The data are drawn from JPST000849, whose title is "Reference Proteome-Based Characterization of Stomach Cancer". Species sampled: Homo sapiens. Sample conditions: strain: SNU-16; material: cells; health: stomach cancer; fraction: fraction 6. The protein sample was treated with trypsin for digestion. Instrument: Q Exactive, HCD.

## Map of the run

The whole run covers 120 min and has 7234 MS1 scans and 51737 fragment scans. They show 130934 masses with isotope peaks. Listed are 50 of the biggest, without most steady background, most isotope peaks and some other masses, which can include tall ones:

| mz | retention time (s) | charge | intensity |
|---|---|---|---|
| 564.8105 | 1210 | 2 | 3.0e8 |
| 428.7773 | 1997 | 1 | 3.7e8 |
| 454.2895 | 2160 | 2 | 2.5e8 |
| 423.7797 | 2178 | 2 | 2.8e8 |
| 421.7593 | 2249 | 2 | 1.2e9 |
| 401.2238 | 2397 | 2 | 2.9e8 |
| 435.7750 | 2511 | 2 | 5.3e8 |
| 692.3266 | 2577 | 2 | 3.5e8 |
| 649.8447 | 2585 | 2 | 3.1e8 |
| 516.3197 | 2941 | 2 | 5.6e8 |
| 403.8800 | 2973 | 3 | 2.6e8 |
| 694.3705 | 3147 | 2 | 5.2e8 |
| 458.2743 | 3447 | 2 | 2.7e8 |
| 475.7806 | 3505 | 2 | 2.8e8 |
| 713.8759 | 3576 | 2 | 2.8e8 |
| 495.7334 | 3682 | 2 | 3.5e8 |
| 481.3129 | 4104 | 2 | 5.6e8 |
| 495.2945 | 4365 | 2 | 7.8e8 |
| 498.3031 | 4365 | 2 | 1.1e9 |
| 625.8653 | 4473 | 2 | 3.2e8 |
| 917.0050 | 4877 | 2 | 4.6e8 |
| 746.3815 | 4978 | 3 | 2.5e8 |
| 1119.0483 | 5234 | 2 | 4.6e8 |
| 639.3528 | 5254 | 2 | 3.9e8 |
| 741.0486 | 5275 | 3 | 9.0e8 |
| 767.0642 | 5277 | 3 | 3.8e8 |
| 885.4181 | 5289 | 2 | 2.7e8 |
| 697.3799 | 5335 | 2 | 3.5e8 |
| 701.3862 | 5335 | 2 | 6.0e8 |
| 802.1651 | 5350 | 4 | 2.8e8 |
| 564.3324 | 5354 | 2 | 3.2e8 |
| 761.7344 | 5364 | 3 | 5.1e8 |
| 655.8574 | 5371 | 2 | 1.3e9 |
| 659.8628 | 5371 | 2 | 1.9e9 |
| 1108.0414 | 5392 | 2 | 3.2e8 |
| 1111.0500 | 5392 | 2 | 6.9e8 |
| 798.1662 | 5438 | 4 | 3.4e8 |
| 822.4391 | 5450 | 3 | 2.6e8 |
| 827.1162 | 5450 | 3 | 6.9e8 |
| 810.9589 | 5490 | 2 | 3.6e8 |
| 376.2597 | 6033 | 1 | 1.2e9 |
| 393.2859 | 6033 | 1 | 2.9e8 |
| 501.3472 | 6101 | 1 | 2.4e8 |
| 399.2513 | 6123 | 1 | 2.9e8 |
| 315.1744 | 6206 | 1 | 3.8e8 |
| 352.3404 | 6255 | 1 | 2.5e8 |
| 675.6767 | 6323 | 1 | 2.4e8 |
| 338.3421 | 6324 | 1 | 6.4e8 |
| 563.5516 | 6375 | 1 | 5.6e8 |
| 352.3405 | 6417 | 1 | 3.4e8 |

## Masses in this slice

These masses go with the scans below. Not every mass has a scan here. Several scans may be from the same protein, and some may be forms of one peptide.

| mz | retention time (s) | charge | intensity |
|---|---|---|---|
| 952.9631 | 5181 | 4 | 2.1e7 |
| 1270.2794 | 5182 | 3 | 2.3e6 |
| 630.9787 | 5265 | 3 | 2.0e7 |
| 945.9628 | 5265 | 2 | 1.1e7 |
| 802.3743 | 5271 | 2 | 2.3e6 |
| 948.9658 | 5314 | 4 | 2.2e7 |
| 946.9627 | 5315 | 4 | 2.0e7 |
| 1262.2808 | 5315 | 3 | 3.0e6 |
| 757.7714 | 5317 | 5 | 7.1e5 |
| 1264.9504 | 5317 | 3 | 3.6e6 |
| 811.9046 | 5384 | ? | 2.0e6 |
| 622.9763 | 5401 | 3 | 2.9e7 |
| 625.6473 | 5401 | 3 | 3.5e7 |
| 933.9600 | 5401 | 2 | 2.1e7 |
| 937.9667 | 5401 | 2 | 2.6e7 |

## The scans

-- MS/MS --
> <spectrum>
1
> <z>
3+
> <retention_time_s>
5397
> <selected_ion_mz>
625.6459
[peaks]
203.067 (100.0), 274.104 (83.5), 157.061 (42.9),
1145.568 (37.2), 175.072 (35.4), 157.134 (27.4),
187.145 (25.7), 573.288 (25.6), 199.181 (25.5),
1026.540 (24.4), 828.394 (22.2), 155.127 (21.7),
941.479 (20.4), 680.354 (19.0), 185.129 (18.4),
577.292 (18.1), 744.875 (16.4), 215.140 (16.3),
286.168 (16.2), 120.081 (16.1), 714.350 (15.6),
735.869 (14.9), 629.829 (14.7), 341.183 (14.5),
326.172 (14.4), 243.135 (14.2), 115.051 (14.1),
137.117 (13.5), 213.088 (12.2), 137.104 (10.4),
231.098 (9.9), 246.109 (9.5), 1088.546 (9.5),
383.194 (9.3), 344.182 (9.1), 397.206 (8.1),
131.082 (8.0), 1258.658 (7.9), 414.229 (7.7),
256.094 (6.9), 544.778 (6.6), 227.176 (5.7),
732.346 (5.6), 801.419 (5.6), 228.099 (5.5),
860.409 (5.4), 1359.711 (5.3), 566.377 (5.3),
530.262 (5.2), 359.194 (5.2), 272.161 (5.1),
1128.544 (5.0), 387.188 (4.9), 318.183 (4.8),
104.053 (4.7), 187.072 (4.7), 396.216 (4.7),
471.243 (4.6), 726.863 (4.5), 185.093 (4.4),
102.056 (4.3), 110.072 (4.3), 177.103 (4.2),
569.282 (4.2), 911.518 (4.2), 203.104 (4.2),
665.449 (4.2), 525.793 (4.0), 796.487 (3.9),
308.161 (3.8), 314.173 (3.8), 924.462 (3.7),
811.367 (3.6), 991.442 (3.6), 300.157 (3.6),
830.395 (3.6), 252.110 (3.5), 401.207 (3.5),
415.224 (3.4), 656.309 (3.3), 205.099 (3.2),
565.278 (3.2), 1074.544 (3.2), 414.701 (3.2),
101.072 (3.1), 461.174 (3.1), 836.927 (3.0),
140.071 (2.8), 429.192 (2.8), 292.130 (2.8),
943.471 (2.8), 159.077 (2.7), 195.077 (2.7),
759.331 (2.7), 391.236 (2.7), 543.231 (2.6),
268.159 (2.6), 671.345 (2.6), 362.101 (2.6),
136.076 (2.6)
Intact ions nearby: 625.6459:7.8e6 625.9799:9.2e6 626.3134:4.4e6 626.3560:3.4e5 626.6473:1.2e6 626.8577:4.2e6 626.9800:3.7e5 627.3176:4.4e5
Best match: SDALETLGFLNHYQMK(+8.01)
Probability correct: 99%
Source protein: Heterogeneous nuclear ribonucleoprotein L (HNRNPL, P14866)
Ions assigned:
- y1 +K(+8.01), 155.127
- y2 +M, 286.168
- y3 +Q, 414.229
- y4 +Y, 577.292
- y5 +H, 714.350
- y6 +N, 828.394
- y6^2, 414.701
- y7 +L, 941.479
- y7^2, 471.243
- y8 +F, 1088.546
- y8^2, 544.778
- y9 +G, 1145.568
- y9^2, 573.288
- y10 +L, 1258.658
- y10^2, 629.829
- y11 +T, 1359.711
- y11^2, 680.354
- y12^2 +E, 744.875
- y13^2 +L, 801.419
- b2 +SD, 203.067
- b3 +A, 274.104
- b4 +L, 387.188
- y1-H2O, 137.117
- y2-H2O, 268.159
- y3-H2O, 396.216
- y6-NH3, 811.367
- y9-NH3, 1128.544
- y11-H2O^2, 671.345
- y12-H2O^2, 735.869
- b3-H2O, 256.094
- a2, 175.072
- a3, 246.109
- a4, 359.194
- int(AL-CO), 157.134
- int(DA-CO), 159.077
- int(GF-CO), 177.103
- int(AL), 185.129
- int(DA), 187.072
- int(TL-CO), 187.145
- int(ET-CO), 203.104
- int(GF), 205.099
- int(ET-H2O), 213.088
- int(TL), 215.140
- int(ET), 231.098
- int(LE), 243.135
- int(NH), 252.110
- int(TLG), 272.161
- int(YQ), 292.130
- int(DAL), 300.157
- int(ALE), 314.173
- int(LGF), 318.183
- int(LET-H2O), 326.172
- int(LET), 344.182
- int(ETLG), 401.207
- int(HYQ), 429.192
- int(NHYQ), 543.231
- imm. Q, 101.072
- imm. E, 102.056
- imm. M, 104.053
- imm. H, 110.072
- imm. F, 120.081
- imm. Y, 136.076

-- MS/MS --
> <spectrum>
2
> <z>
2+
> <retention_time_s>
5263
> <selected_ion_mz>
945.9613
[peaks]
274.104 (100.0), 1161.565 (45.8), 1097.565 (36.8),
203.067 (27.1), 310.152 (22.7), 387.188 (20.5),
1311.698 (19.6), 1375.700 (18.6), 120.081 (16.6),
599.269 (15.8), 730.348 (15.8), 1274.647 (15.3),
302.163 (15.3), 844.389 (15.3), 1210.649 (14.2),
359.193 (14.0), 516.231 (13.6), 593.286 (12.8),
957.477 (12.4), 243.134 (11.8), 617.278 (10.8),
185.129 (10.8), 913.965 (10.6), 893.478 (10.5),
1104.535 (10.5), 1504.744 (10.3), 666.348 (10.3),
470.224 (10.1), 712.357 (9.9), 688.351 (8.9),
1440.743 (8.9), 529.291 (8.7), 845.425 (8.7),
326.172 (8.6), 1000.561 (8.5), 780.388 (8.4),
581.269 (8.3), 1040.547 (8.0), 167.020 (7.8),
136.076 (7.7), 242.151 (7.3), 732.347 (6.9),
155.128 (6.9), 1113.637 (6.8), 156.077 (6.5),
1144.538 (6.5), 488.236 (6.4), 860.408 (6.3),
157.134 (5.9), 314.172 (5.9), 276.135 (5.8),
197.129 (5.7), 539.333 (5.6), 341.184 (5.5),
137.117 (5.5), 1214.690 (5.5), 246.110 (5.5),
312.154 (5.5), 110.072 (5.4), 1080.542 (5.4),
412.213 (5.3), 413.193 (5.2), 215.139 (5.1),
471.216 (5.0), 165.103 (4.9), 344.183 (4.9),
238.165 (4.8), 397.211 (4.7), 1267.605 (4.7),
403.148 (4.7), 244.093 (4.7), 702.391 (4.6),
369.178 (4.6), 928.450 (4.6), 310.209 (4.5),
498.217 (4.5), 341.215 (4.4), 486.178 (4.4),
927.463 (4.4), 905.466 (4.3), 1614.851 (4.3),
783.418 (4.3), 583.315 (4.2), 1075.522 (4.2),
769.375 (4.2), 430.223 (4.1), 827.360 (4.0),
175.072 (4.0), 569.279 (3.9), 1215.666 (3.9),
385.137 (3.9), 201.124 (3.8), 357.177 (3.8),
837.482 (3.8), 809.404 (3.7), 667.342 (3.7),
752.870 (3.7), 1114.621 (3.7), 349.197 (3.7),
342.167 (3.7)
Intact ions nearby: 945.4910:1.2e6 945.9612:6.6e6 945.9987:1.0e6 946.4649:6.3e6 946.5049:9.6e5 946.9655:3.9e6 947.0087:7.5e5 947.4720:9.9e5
Relative to scan 1, the neutral mass is about 15.99 Da heavier. Shared peaks include that scan's b2, b3, b4 and y1. Moved by the same mass: scan 1's y2 to 302.163, y3 to 430.223, y4 to 593.286, y6 to 844.389, y7 to 957.477.
Best match: SDALETLGFLNHYQM(+15.99)K(+8.01)
Probability correct: 99%
Source protein: Heterogeneous nuclear ribonucleoprotein L (HNRNPL, P14866)
Ions assigned:
- y1 +K(+8.01), 155.128
- y2 +M(+15.99), 302.163
- y3 +Q, 430.223
- y4 +Y, 593.286
- y6 +NH, 844.389
- y7 +L, 957.477
- y8 +F, 1104.535
- y10 +LG, 1274.647
- y11 +T, 1375.700
- y11^2, 688.351
- y12 +E, 1504.744
- y12^2, 752.870
- b2 +SD, 203.067
- b3 +A, 274.104
- b4 +L, 387.188
- b5 +E, 516.231
- b6 +T, 617.278
- y1-H2O, 137.117
- y2-CH4SO, 238.165
- y3-H2O, 412.213
- y3-NH3, 413.193
- y4-CH4SO, 529.291
- y5-CH4SO, 666.348
- y6-CH4SO, 780.388
- y6-NH3, 827.360
- y7-CH4SO, 893.478
- y8-CH4SO, 1040.547
- y9-CH4SO, 1097.565
- y10-CH4SO, 1210.649
- y11-CH4SO, 1311.698
- y12-CH4SO, 1440.743
- b4-H2O, 369.178
- b5-H2O, 498.217
- b6-H2O, 599.269
- b7-H2O, 712.357
- b8-H2O, 769.375
- a2, 175.072
- a3, 246.110
- a4, 359.193
- a5, 488.236
- precursor-CH4SO^2, 913.965
- int(AL-CO), 157.134
- int(AL), 185.129
- int(TL-H2O), 197.129
- int(TL), 215.139
- int(LE), 243.134
- int(ALE), 314.172
- int(LET-H2O), 326.172
- int(LET), 344.183
- imm. H, 110.072
- imm. F, 120.081
- imm. Y, 136.076

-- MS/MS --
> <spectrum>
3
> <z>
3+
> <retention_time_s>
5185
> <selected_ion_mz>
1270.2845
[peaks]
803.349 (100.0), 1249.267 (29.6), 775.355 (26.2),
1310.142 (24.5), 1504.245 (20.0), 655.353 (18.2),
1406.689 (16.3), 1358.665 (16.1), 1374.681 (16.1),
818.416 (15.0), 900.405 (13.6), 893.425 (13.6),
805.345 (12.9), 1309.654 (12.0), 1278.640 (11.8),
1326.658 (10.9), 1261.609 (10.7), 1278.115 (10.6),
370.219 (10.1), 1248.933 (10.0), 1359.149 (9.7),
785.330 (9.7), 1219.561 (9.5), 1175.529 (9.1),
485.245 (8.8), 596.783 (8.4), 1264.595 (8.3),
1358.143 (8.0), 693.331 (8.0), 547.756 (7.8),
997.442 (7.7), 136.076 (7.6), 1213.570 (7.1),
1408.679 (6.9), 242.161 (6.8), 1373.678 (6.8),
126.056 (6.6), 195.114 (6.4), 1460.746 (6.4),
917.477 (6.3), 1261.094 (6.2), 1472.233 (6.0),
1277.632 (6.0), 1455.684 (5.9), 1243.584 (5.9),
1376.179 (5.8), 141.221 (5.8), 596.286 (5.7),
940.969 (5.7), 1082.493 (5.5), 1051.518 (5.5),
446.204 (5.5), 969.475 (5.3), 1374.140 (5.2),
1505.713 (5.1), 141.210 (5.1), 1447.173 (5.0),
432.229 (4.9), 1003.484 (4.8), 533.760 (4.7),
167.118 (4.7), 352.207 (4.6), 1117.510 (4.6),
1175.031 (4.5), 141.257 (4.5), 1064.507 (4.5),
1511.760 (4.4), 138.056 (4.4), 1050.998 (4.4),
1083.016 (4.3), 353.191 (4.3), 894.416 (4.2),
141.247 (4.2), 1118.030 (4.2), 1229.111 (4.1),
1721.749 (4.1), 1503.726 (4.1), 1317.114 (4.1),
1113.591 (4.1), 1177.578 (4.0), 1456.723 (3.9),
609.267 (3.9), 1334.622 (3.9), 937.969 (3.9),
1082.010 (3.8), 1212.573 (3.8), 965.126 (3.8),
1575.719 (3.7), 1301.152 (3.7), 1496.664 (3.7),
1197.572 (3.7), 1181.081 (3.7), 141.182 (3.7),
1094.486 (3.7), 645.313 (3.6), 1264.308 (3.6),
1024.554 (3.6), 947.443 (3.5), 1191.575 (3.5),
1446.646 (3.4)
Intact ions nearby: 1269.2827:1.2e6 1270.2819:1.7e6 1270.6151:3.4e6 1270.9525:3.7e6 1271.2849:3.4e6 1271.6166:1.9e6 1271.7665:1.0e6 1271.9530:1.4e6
Best match: YGPQYGHPPPPPPPPEYGPHADSPVLM(+15.99)VYGLDQSK(+8.01)
Probability correct: 99%
Source protein: Heterogeneous nuclear ribonucleoprotein L (HNRNPL, P14866)
Ions assigned:
- y2 +SK(+8.01), 242.161
- y3 +Q, 370.219
- y4 +D, 485.245
- y6 +GL, 655.353
- y7 +Y, 818.416
- y8 +V, 917.477
- y9 +M(+15.99), 1064.507
- y13, 1460.746
- y17^2, 940.969
- y18^2 +G, 969.475
- y19^2 +Y, 1050.998
- y22^2 +PPE, 1212.573
- y23^2 +P, 1261.094
- y24^2 +P, 1309.654
- y25^2 +P, 1358.143
- y26^2 +P, 1406.689
- y28^2 +PP, 1503.726
- b4, 446.204
- b5 +Y, 609.267
- b7 +GH, 803.349
- b8 +P, 900.405
- b9 +P, 997.442
- b10 +P, 1094.486
- b10^2, 547.756
- b11 +P, 1191.575
- b11^2, 596.286
- b13^2 +PP, 693.331
- b20^2, 1082.010
- b21^2 +A, 1117.510
- b22^2 +D, 1175.031
- y3-H2O, 352.207
- y3-NH3, 353.191
- y23-CH4SO^2, 1229.111
- y24-CH4SO^2, 1277.632
- y26-CH4SO^2, 1374.681
- b7-H2O, 785.330
- a7, 775.355
- precursor-NH3^3, 1264.595
- int(PP-CO), 167.118
- int(PP), 195.114
- imm. Y, 136.076
- b11^2 13C, 596.783
- b22^2 13C, 1175.529

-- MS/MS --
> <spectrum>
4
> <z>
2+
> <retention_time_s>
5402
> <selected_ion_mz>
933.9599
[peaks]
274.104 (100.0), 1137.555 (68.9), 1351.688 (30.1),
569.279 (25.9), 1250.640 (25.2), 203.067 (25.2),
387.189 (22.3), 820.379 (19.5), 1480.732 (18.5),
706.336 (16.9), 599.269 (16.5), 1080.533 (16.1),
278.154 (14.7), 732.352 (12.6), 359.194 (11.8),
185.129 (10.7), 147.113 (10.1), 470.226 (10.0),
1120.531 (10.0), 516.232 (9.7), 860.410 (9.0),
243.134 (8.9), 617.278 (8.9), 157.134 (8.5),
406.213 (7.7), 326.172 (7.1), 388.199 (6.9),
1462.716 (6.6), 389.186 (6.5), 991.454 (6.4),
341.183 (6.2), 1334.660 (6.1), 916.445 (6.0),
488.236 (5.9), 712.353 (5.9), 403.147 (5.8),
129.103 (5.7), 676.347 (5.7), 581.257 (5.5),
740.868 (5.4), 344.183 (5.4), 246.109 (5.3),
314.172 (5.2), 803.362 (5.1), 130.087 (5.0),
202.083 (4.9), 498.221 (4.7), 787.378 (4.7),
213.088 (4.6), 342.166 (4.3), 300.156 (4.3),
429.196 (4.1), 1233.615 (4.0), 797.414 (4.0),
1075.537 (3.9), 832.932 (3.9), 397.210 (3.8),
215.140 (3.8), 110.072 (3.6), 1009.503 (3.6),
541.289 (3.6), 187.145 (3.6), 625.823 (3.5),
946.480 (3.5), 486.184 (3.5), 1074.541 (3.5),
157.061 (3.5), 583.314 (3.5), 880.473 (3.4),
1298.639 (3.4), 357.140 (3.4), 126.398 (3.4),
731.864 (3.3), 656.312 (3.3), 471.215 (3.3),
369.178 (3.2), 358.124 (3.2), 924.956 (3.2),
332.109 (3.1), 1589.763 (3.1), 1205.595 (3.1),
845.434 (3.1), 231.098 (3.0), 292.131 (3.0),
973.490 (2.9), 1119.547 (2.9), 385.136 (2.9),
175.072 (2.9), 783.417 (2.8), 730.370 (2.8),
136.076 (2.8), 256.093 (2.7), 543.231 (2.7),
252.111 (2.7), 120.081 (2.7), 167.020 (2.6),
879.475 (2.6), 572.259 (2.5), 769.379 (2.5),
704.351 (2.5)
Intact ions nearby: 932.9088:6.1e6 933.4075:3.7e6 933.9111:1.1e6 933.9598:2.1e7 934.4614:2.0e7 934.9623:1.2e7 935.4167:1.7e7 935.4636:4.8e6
Against scan 1, this peptide measures about 8.01 Da lighter. Recurring here: that scan's b2, b3 and b4. Shifted by that mass: that scan's y1 to 147.113, y2 to 278.154, y3 to 406.213, y4 to 569.279, y5 to 706.336.
Best match: SDALETLGFLNHYQMK
Probability correct: 99%
Source protein: Heterogeneous nuclear ribonucleoprotein L (HNRNPL, P14866)
Ions assigned:
- y1 +K, 147.113
- y2 +M, 278.154
- y3 +Q, 406.213
- y4 +Y, 569.279
- y5 +H, 706.336
- y6 +N, 820.379
- y8 +FL, 1080.533
- y9 +G, 1137.555
- y10 +L, 1250.640
- y10^2, 625.823
- y11 +T, 1351.688
- y11^2, 676.347
- y12 +E, 1480.732
- y12^2, 740.868
- y13^2 +L, 797.414
- y14^2 +A, 832.932
- b2 +SD, 203.067
- b3 +A, 274.104
- b4 +L, 387.189
- b5 +E, 516.232
- b6 +T, 617.278
- b7 +L, 730.370
- b8 +G, 787.378
- b12, 1298.639
- b14 +YQ, 1589.763
- y1-H2O, 129.103
- y1-NH3, 130.087
- y3-H2O, 388.199
- y3-NH3, 389.186
- y9-NH3, 1120.531
- y10-NH3, 1233.615
- y11-NH3, 1334.660
- y12-H2O, 1462.716
- y12-H2O^2, 731.864
- y12-NH3^2, 732.352
- b3-H2O, 256.093
- b4-H2O, 369.178
- b5-H2O, 498.221
- b6-H2O, 599.269
- b7-H2O, 712.353
- b8-H2O, 769.379
- b9-H2O, 916.445
- a2, 175.072
- a3, 246.109
- a4, 359.194
- a5, 488.236
- precursor-H2O^2, 924.956
- int(AL-CO), 157.134
- int(AL), 185.129
- int(TL-CO), 187.145
- int(ET-H2O), 213.088
- int(TL), 215.140
- int(ET), 231.098
- int(LE), 243.134
- int(NH), 252.111
- int(YQ), 292.131
- int(DAL), 300.156
- int(ALE), 314.172
- int(LET-H2O), 326.172
- int(LET), 344.183
- int(NHYQ), 543.231
- imm. H, 110.072
- imm. F, 120.081
- imm. Y, 136.076

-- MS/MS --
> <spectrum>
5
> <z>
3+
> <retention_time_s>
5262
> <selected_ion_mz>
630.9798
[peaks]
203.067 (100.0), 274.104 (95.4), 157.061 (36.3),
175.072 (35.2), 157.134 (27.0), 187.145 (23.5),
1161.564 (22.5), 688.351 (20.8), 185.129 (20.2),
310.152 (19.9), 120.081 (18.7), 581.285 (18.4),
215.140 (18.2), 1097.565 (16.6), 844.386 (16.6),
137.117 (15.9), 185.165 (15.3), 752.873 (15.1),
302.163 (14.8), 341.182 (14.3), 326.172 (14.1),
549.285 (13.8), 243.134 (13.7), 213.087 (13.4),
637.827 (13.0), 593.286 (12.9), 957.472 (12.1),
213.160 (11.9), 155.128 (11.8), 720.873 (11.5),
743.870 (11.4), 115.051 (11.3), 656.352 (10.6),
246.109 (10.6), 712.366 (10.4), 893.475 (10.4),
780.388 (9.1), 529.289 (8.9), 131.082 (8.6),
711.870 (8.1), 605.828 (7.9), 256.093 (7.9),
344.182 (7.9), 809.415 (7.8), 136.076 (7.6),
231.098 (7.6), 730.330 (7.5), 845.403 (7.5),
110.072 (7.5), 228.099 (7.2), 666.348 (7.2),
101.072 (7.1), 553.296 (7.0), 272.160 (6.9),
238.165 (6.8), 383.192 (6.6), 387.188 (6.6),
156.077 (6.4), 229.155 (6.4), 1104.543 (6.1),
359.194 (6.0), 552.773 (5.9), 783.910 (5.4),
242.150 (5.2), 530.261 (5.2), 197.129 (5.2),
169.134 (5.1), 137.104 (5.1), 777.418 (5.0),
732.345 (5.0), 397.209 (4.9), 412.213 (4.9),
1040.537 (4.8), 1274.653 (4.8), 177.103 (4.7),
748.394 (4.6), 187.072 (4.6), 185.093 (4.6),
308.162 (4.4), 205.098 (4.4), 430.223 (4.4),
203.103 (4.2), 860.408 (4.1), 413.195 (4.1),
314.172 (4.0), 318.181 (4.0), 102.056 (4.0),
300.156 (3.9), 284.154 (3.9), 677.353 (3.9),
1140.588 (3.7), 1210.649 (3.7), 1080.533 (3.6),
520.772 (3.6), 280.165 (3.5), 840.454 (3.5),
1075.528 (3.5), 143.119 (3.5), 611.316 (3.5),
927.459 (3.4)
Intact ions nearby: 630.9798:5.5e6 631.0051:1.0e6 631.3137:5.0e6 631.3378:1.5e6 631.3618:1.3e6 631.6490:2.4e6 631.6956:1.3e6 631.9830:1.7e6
Same neutral mass as scan 2, at another charge and at about the same time. The peaks in common include that scan's y3, y4, y6, y7, y8, y10, y11^2 and y12^2.
Best match: SDALETLGFLNHYQM(+15.99)K(+8.01)
Probability correct: 99%
Source protein: Heterogeneous nuclear ribonucleoprotein L (HNRNPL, P14866)
Ions assigned:
- y1 +K(+8.01), 155.128
- y2 +M(+15.99), 302.163
- y3 +Q, 430.223
- y4 +Y, 593.286
- y6 +NH, 844.386
- y7 +L, 957.472
- y8 +F, 1104.543
- y8^2, 552.773
- y9^2 +G, 581.285
- y10 +L, 1274.653
- y10^2, 637.827
- y11^2 +T, 688.351
- y12^2 +E, 752.873
- y13^2 +L, 809.415
- b2 +SD, 203.067
- b3 +A, 274.104
- b4 +L, 387.188
- y1-H2O, 137.117
- y2-CH4SO, 238.165
- y2-H2O, 284.154
- y3-H2O, 412.213
- y3-NH3, 413.195
- y4-CH4SO, 529.289
- y5-CH4SO, 666.348
- y6-CH4SO, 780.388
- y7-CH4SO, 893.475
- y8-CH4SO, 1040.537
- y8-CH4SO^2, 520.772
- y9-CH4SO, 1097.565
- y9-CH4SO^2, 549.285
- y10-CH4SO, 1210.649
- y10-CH4SO^2, 605.828
- y11-CH4SO^2, 656.352
- y12-CH4SO^2, 720.873
- y12-H2O^2, 743.870
- y13-CH4SO^2, 777.418
- b3-H2O, 256.093
- a2, 175.072
- a3, 246.109
- a4, 359.194
- int(AL-CO), 157.134
- int(GF-CO), 177.103
- int(AL), 185.129
- int(DA), 187.072
- int(TL-CO), 187.145
- int(TL-H2O), 197.129
- int(ET-CO), 203.103
- int(GF), 205.098
- int(ET-H2O), 213.087
- int(TL), 215.140
- int(ET), 231.098
- int(LE), 243.134
- int(TLG), 272.160
- int(DAL), 300.156
- int(ALE), 314.172
- int(LGF), 318.181
- int(LET-H2O), 326.172
- int(LET), 344.182
- imm. Q, 101.072
- imm. E, 102.056
- imm. H, 110.072
- imm. F, 120.081
- imm. Y, 136.076

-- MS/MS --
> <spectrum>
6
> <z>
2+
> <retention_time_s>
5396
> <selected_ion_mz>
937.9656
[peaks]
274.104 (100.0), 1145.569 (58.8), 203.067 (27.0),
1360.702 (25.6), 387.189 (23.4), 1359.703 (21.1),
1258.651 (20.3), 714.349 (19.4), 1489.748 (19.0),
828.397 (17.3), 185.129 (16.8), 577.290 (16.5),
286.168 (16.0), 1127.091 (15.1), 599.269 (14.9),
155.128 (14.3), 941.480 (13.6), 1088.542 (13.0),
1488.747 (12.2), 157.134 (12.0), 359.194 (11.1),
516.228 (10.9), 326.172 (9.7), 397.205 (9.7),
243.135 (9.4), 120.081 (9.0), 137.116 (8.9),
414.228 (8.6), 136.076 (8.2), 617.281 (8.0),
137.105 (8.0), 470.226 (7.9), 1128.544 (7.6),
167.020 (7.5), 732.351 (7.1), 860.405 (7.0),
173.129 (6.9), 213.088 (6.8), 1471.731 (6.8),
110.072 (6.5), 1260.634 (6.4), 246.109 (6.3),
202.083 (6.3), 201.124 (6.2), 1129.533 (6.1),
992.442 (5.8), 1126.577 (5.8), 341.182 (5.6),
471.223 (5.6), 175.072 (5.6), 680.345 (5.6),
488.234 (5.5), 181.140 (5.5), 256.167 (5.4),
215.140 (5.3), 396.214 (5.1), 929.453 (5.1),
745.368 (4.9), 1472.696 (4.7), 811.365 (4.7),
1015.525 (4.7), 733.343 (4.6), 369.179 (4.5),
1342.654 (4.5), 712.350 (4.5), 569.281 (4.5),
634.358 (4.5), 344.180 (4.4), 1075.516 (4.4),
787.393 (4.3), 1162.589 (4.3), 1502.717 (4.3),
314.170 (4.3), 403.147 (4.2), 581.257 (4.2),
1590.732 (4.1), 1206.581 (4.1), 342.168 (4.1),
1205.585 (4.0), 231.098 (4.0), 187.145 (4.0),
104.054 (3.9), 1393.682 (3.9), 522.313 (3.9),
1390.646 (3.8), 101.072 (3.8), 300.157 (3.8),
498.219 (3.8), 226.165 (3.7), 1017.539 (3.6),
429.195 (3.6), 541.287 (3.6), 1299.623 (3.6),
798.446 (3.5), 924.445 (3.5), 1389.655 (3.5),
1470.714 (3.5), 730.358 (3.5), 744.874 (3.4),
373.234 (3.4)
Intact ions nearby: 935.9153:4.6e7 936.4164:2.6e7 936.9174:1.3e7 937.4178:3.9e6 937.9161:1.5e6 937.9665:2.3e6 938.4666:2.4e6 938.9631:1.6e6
Same neutral mass as scan 1, at another charge and at about the same time. The peaks in common include that scan's y6, y7, y8, y9, y10, y11, y11^2 and y12^2.
Best match: SDALETLGFLNHYQMK(+8.01)
Probability correct: 99%
Source protein: Heterogeneous nuclear ribonucleoprotein L (HNRNPL, P14866)
Ions assigned:
- y1 +K(+8.01), 155.128
- y2 +M, 286.168
- y3 +Q, 414.228
- y4 +Y, 577.290
- y5 +H, 714.349
- y6 +N, 828.397
- y7 +L, 941.480
- y8 +F, 1088.542
- y9 +G, 1145.569
- y10 +L, 1258.651
- y11 +T, 1359.703
- y11^2, 680.345
- y12 +E, 1488.747
- y12^2, 744.874
- b2 +SD, 203.067
- b3 +A, 274.104
- b4 +L, 387.189
- b5 +E, 516.228
- b6 +T, 617.281
- b7 +L, 730.358
- b8 +G, 787.393
- y1-H2O, 137.116
- y3-H2O, 396.214
- y3-NH3, 397.205
- y6-NH3, 811.365
- y7-NH3, 924.445
- y9-NH3, 1128.544
- y12-H2O, 1470.714
- y12-NH3, 1471.731
- b4-H2O, 369.179
- b5-H2O, 498.219
- b6-H2O, 599.269
- b7-H2O, 712.350
- a2, 175.072
- a3, 246.109
- a4, 359.194
- a5, 488.234
- precursor-NH3^2, 929.453
- int(AL-CO), 157.134
- int(AL), 185.129
- int(TL-CO), 187.145
- int(ET-H2O), 213.088
- int(TL), 215.140
- int(ET), 231.098
- int(LE), 243.135
- int(DAL), 300.157
- int(ALE), 314.170
- int(LET-H2O), 326.172
- int(LET), 344.180
- imm. Q, 101.072
- imm. M, 104.054
- imm. H, 110.072
- imm. F, 120.081
- imm. Y, 136.076
- y11 13C, 1360.702
- y12 13C, 1489.748

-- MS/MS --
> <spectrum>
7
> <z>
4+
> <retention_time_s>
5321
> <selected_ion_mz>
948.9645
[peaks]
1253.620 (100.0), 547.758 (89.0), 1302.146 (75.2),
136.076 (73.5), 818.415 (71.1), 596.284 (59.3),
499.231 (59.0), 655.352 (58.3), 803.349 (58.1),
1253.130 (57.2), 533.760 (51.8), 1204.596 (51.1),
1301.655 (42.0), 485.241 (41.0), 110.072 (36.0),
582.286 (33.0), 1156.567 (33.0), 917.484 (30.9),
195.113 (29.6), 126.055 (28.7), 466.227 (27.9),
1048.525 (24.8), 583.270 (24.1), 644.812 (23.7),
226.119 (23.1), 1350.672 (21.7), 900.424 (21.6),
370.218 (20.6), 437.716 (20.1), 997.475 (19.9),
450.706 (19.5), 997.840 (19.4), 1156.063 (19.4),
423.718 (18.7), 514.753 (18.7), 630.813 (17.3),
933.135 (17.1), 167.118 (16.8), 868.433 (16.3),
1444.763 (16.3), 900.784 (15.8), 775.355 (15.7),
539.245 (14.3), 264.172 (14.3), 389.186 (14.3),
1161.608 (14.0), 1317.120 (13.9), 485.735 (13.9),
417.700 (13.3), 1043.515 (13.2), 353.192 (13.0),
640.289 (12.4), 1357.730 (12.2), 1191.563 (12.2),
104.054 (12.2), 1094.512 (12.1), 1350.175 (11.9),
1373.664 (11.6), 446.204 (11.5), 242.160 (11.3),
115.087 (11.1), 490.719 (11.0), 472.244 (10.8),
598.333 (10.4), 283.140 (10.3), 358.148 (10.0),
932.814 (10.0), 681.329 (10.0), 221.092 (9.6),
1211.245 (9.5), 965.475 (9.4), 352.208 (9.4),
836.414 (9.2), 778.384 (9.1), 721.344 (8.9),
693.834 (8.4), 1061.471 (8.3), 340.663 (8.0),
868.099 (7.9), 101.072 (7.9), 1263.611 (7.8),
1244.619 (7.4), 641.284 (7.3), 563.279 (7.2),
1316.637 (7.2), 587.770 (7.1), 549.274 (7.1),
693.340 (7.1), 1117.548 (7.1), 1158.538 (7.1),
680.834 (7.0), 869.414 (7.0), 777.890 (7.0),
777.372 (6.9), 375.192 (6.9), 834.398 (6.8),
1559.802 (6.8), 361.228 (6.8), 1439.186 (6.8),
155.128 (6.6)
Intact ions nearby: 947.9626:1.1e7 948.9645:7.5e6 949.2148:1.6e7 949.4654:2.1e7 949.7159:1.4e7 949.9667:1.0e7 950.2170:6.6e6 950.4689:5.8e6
Compared with scan 3, the neutral mass is about 16.00 Da lighter. The peaks in common include that scan's b11^2, b13^2, y2, y3, y4, y6, y7 and y8. Moved by the same mass, divided by the ion's charge: that scan's y9 to 1048.525, y13 to 1444.763, y22^2 to 1204.596, y24^2 to 1301.655.
Best match: YGPQYGHPPPPPPPPEYGPHADSPVLMVYGLDQSK(+8.01)
Probability correct: 99%
Source protein: Heterogeneous nuclear ribonucleoprotein L (HNRNPL, P14866)
Ions assigned:
- y1 +K(+8.01), 155.128
- y2 +S, 242.160
- y3 +Q, 370.218
- y4 +D, 485.241
- y5 +L, 598.333
- y6 +G, 655.352
- y7 +Y, 818.415
- y8 +V, 917.484
- y9 +M, 1048.525
- y10 +L, 1161.608
- y12 +PV, 1357.730
- y13 +S, 1444.763
- y14 +D, 1559.802
- y21^2, 1156.063
- y22^2 +P, 1204.596
- y23^2 +P, 1253.130
- y24^2 +P, 1301.655
- y24^3, 868.099
- y25^2 +P, 1350.175
- b2 +YG, 221.092
- b4 +PQ, 446.204
- b7 +YGH, 803.349
- b8^2 +P, 450.706
- b9^2 +P, 499.231
- b10 +P, 1094.512
- b10^2, 547.758
- b11 +P, 1191.563
- b11^2, 596.284
- b12^2 +P, 644.812
- b13^2 +P, 693.340
- y3-H2O, 352.208
- y3-NH3, 353.192
- b9-NH3^2, 490.719
- b10-NH3^2, 539.245
- b11-NH3^2, 587.770
- a7, 775.355
- int(PP-CO), 167.118
- int(PP), 195.113
- int(PQ), 226.119
- int(GPQ), 283.140
- int(PQY), 389.186
- int(PPPPEY), 681.329
- imm. Q, 101.072
- imm. M, 104.054
- imm. H, 110.072
- imm. Y, 136.076
- y24^3 13C, 868.433
- y21^2 13C, 1156.567
- y24^2 13C, 1302.146
- y25^2 13C, 1350.672

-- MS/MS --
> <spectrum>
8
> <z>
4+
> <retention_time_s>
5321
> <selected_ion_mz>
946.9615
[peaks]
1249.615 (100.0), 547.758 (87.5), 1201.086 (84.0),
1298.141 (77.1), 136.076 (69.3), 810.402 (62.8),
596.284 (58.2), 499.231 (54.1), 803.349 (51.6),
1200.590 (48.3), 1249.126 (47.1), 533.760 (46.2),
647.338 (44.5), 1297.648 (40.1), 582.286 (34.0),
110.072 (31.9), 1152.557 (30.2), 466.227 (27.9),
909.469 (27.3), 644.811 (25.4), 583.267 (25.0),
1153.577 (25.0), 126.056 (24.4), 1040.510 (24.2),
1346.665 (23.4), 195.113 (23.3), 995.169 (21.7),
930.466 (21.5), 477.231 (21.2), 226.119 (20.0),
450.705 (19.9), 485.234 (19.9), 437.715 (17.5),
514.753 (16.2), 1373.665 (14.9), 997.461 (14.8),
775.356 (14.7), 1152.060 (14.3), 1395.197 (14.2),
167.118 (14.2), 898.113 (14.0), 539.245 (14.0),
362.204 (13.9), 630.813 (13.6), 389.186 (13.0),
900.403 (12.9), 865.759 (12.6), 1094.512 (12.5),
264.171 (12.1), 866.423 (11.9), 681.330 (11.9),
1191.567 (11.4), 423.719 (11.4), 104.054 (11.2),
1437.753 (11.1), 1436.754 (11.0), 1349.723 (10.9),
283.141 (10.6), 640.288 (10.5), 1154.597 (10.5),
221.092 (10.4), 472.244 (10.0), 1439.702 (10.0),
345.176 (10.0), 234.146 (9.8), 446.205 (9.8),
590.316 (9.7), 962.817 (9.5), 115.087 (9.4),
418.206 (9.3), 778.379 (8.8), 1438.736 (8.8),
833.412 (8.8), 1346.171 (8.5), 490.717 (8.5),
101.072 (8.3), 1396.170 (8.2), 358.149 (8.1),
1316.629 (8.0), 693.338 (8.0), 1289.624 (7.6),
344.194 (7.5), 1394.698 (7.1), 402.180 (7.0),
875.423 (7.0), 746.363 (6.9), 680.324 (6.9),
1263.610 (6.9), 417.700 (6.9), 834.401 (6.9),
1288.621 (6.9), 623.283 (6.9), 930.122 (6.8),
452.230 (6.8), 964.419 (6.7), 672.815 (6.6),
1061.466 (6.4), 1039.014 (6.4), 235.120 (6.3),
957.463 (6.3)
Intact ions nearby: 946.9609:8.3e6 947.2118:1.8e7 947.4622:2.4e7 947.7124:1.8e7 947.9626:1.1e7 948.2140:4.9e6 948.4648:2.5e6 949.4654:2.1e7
Compared with scan 7, this peptide measures about 8.01 Da lighter. The peaks in common include scan 7's b8^2, b9^2, b10, b10^2, b11, b11^2, b12^2 and b13^2. Shifted by that mass: that scan's y2 to 234.146, y3 to 362.204, y4 to 477.231, y5 to 590.316, y6 to 647.338.
Best match: YGPQYGHPPPPPPPPEYGPHADSPVLMVYGLDQSK
Probability correct: 99%
Source protein: Heterogeneous nuclear ribonucleoprotein L (HNRNPL, P14866)
Ions assigned:
- y2 +SK, 234.146
- y3 +Q, 362.204
- y4 +D, 477.231
- y5 +L, 590.316
- y6 +G, 647.338
- y7 +Y, 810.402
- y8 +V, 909.469
- y9 +M, 1040.510
- y12 +PVL, 1349.723
- y13 +S, 1436.754
- y19^2, 1039.014
- y21^2 +PE, 1152.060
- y22^2 +P, 1200.590
- y23^2 +P, 1249.126
- y24^2 +P, 1297.648
- y25^2 +P, 1346.171
- y26^2 +P, 1394.698
- y26^3, 930.122
- b2 +YG, 221.092
- b4 +PQ, 446.205
- b7 +YGH, 803.349
- b7^2, 402.180
- b8 +P, 900.403
- b8^2, 450.705
- b9 +P, 997.461
- b9^2, 499.231
- b10 +P, 1094.512
- b10^2, 547.758
- b11 +P, 1191.567
- b11^2, 596.284
- b12 +P, 1288.621
- b12^2, 644.811
- b13^2 +P, 693.338
- b25^2, 1316.629
- y3-H2O, 344.194
- y3-NH3, 345.176
- b9-NH3^2, 490.717
- b10-NH3^2, 539.245
- a7, 775.356
- int(PP-CO), 167.118
- int(PP), 195.113
- int(PQ), 226.119
- int(HP), 235.120
- int(GPQ), 283.141
- int(YGH), 358.149
- int(PQY), 389.186
- int(PQYGH), 583.267
- int(PPPPEY), 681.330
- imm. Q, 101.072
- imm. M, 104.054
- imm. H, 110.072
- imm. Y, 136.076
- y21^2 13C, 1152.557
- y22^2 13C, 1201.086
- b12 13C, 1289.624
- y24^2 13C, 1298.141
- y25^2 13C, 1346.665
- y26^2 13C, 1395.197
- y13 13C, 1437.753

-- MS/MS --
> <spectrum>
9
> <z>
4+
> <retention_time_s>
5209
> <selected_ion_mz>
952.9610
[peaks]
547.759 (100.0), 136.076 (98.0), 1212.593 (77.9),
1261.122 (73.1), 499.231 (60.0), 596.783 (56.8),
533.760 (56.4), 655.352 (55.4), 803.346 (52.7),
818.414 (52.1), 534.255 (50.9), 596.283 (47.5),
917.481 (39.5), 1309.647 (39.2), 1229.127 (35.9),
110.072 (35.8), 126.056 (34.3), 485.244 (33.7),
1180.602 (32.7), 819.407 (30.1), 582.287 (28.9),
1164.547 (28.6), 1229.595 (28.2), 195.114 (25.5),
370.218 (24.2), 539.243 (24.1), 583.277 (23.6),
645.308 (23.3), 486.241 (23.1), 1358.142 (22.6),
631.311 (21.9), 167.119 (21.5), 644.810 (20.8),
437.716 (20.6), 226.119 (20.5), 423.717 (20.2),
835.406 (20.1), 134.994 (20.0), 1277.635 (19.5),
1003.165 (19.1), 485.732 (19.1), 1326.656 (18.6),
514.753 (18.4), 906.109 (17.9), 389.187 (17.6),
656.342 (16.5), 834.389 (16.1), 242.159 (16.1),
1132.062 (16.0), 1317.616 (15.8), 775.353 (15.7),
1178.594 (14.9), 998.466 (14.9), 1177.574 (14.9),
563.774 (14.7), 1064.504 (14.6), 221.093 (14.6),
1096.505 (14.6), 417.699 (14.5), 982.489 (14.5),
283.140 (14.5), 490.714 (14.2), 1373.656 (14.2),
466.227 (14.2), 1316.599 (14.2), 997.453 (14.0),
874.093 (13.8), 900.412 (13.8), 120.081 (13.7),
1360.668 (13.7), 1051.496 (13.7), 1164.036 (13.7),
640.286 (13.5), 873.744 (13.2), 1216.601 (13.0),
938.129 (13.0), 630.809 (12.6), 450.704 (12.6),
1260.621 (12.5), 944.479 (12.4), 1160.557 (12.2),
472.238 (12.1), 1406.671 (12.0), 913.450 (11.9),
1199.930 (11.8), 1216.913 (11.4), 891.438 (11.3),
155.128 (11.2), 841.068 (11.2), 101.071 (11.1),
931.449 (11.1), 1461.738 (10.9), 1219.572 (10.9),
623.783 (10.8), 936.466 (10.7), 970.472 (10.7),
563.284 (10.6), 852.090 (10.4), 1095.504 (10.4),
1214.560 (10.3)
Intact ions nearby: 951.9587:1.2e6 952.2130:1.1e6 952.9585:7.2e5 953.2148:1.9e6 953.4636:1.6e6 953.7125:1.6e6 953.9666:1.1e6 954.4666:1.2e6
Same neutral mass as scan 3, in a different charge state and at about the same time. Shared peaks include that scan's y6, y7, y8, y9, y22^2, y24^2, y25^2 and y26^2.
Best match: YGPQYGHPPPPPPPPEYGPHADSPVLM(+15.99)VYGLDQSK(+8.01)
Probability correct: 99%
Source protein: Heterogeneous nuclear ribonucleoprotein L (HNRNPL, P14866)
Ions assigned:
- y1 +K(+8.01), 155.128
- y2 +S, 242.159
- y3 +Q, 370.218
- y4 +D, 485.244
- y6 +GL, 655.352
- y7 +Y, 818.414
- y8 +V, 917.481
- y9 +M(+15.99), 1064.504
- y21^2, 1164.036
- y22^2 +P, 1212.593
- y23^2 +P, 1261.122
- y23^3, 841.068
- y24^2 +P, 1309.647
- y25^2 +P, 1358.142
- y26^2 +P, 1406.671
- y26^3, 938.129
- y27^3 +P, 970.472
- y32^3, 1164.547
- b2 +YG, 221.093
- b7, 803.346
- b8 +P, 900.412
- b8^2, 450.704
- b9 +P, 997.453
- b9^2, 499.231
- b10^2 +P, 547.759
- b11^2 +P, 596.283
- b12^2 +P, 644.810
- b25^2, 1316.599
- y10-NH3, 1160.557
- y21-CH4SO^2, 1132.062
- y24-CH4SO^2, 1277.635
- b9-NH3^2, 490.714
- b10-NH3^2, 539.243
- a7, 775.353
- int(PP-CO), 167.119
- int(PP), 195.114
- int(PQ), 226.119
- int(GPQ), 283.140
- imm. Q, 101.071
- imm. H, 110.072
- imm. Y, 136.076
- b11^2 13C, 596.783
- b12^2 13C, 645.308

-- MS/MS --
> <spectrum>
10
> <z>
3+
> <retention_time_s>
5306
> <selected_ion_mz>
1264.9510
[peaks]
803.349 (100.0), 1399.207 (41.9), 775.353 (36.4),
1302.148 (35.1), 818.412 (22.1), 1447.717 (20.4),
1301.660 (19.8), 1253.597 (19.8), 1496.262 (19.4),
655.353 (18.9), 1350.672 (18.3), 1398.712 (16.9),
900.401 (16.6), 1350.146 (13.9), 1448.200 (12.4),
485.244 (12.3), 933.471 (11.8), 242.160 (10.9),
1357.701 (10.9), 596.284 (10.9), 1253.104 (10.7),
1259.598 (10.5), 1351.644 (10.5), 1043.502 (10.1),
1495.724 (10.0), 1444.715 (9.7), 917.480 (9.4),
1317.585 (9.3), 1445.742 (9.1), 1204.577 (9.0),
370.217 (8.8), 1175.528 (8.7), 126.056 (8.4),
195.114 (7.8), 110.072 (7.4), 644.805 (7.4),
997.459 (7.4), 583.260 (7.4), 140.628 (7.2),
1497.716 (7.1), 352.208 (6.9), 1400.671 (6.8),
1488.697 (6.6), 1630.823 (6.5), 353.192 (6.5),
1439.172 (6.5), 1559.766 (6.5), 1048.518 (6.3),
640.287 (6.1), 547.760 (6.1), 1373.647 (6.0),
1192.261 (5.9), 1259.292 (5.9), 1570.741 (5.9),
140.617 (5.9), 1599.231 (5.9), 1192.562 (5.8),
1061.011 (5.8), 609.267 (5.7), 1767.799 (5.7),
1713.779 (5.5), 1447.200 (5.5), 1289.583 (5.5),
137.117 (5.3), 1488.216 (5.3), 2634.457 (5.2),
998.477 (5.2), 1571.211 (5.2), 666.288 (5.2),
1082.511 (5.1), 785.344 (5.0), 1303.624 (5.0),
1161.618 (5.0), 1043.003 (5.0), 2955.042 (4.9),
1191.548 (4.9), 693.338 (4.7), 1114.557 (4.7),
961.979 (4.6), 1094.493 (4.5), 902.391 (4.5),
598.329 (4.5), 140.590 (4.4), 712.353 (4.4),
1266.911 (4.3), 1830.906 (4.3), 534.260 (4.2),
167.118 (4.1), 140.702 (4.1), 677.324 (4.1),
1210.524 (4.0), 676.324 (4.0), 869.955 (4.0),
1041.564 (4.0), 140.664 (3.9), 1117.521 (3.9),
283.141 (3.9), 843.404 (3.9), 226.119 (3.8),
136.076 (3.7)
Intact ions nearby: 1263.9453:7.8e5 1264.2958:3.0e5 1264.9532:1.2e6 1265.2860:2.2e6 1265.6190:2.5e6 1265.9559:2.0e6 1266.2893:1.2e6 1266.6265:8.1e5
The same neutral mass as scan 7, at another charge and at about the same time. Recurring here: scan 7's y8, y9, y10, y12, y22^2, y23^2, y24^2 and y25^2.
Best match: YGPQYGHPPPPPPPPEYGPHADSPVLMVYGLDQSK(+8.01)
Probability correct: 99%
Source protein: Heterogeneous nuclear ribonucleoprotein L (HNRNPL, P14866)
Ions assigned:
- y2 +SK(+8.01), 242.160
- y3 +Q, 370.217
- y4 +D, 485.244
- y5 +L, 598.329
- y6 +G, 655.353
- y7 +Y, 818.412
- y8 +V, 917.480
- y9 +M, 1048.518
- y10 +L, 1161.618
- y12 +PV, 1357.701
- y14 +DS, 1559.766
- y15 +A, 1630.823
- y19^2, 1043.003
- y22^2 +PPE, 1204.577
- y23^2 +P, 1253.104
- y24^2 +P, 1301.660
- y25^2 +P, 1350.146
- y26^2 +P, 1398.712
- y27^2 +P, 1447.200
- y28^2 +P, 1495.724
- b5, 609.267
- b6 +G, 666.288
- b7 +H, 803.349
- b8 +P, 900.401
- b9 +P, 997.459
- b10 +P, 1094.493
- b10^2, 547.760
- b11 +P, 1191.548
- b11^2, 596.284
- b12^2 +P, 644.805
- b13^2 +P, 693.338
- b21^2, 1117.521
- b28^2, 1488.216
- y1-H2O, 137.117
- y3-H2O, 352.208
- y3-NH3, 353.192
- b7-H2O, 785.344
- b33-NH3^2, 1767.799
- a7, 775.353
- precursor-NH3^3, 1259.292
- int(PP-CO), 167.118
- int(PP), 195.114
- int(PQ), 226.119
- int(GPQ), 283.141
- int(PQYGH), 583.260
- imm. H, 110.072
- imm. Y, 136.076
- y19^2 13C, 1043.502
- y23^2 13C, 1253.597
- y26^2 13C, 1399.207

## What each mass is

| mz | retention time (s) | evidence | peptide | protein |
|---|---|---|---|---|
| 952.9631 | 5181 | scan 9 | YGPQYGHPPPPPPPPEYGPHADSPVLM(+15.99)VYGLDQSK(+8.01) | HNRNPL |
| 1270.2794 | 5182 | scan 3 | YGPQYGHPPPPPPPPEYGPHADSPVLM(+15.99)VYGLDQSK(+8.01) | HNRNPL |
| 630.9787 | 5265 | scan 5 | SDALETLGFLNHYQM(+15.99)K(+8.01) | HNRNPL |
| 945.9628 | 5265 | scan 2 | SDALETLGFLNHYQM(+15.99)K(+8.01) | HNRNPL |
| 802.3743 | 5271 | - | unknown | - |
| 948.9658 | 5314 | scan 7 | YGPQYGHPPPPPPPPEYGPHADSPVLMVYGLDQSK(+8.01) | HNRNPL |
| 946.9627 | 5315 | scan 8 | YGPQYGHPPPPPPPPEYGPHADSPVLMVYGLDQSK | HNRNPL |
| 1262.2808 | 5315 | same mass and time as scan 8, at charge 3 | YGPQYGHPPPPPPPPEYGPHADSPVLMVYGLDQSK | HNRNPL |
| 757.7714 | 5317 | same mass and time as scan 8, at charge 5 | YGPQYGHPPPPPPPPEYGPHADSPVLMVYGLDQSK | HNRNPL |
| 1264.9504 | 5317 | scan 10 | YGPQYGHPPPPPPPPEYGPHADSPVLMVYGLDQSK(+8.01) | HNRNPL |
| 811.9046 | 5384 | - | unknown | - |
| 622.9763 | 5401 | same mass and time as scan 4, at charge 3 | SDALETLGFLNHYQMK | HNRNPL |
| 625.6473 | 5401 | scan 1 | SDALETLGFLNHYQMK(+8.01) | HNRNPL |
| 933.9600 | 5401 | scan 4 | SDALETLGFLNHYQMK | HNRNPL |
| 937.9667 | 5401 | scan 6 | SDALETLGFLNHYQMK(+8.01) | HNRNPL |

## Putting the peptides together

- Scans 1, 2, 3, 4, 5, 6, 7, 8, 9 and 10: 2 peptides of Heterogeneous nuclear ribonucleoprotein L (HNRNPL, P14866). These scans cover residues 359-393 and 553-568 of its 589 residues.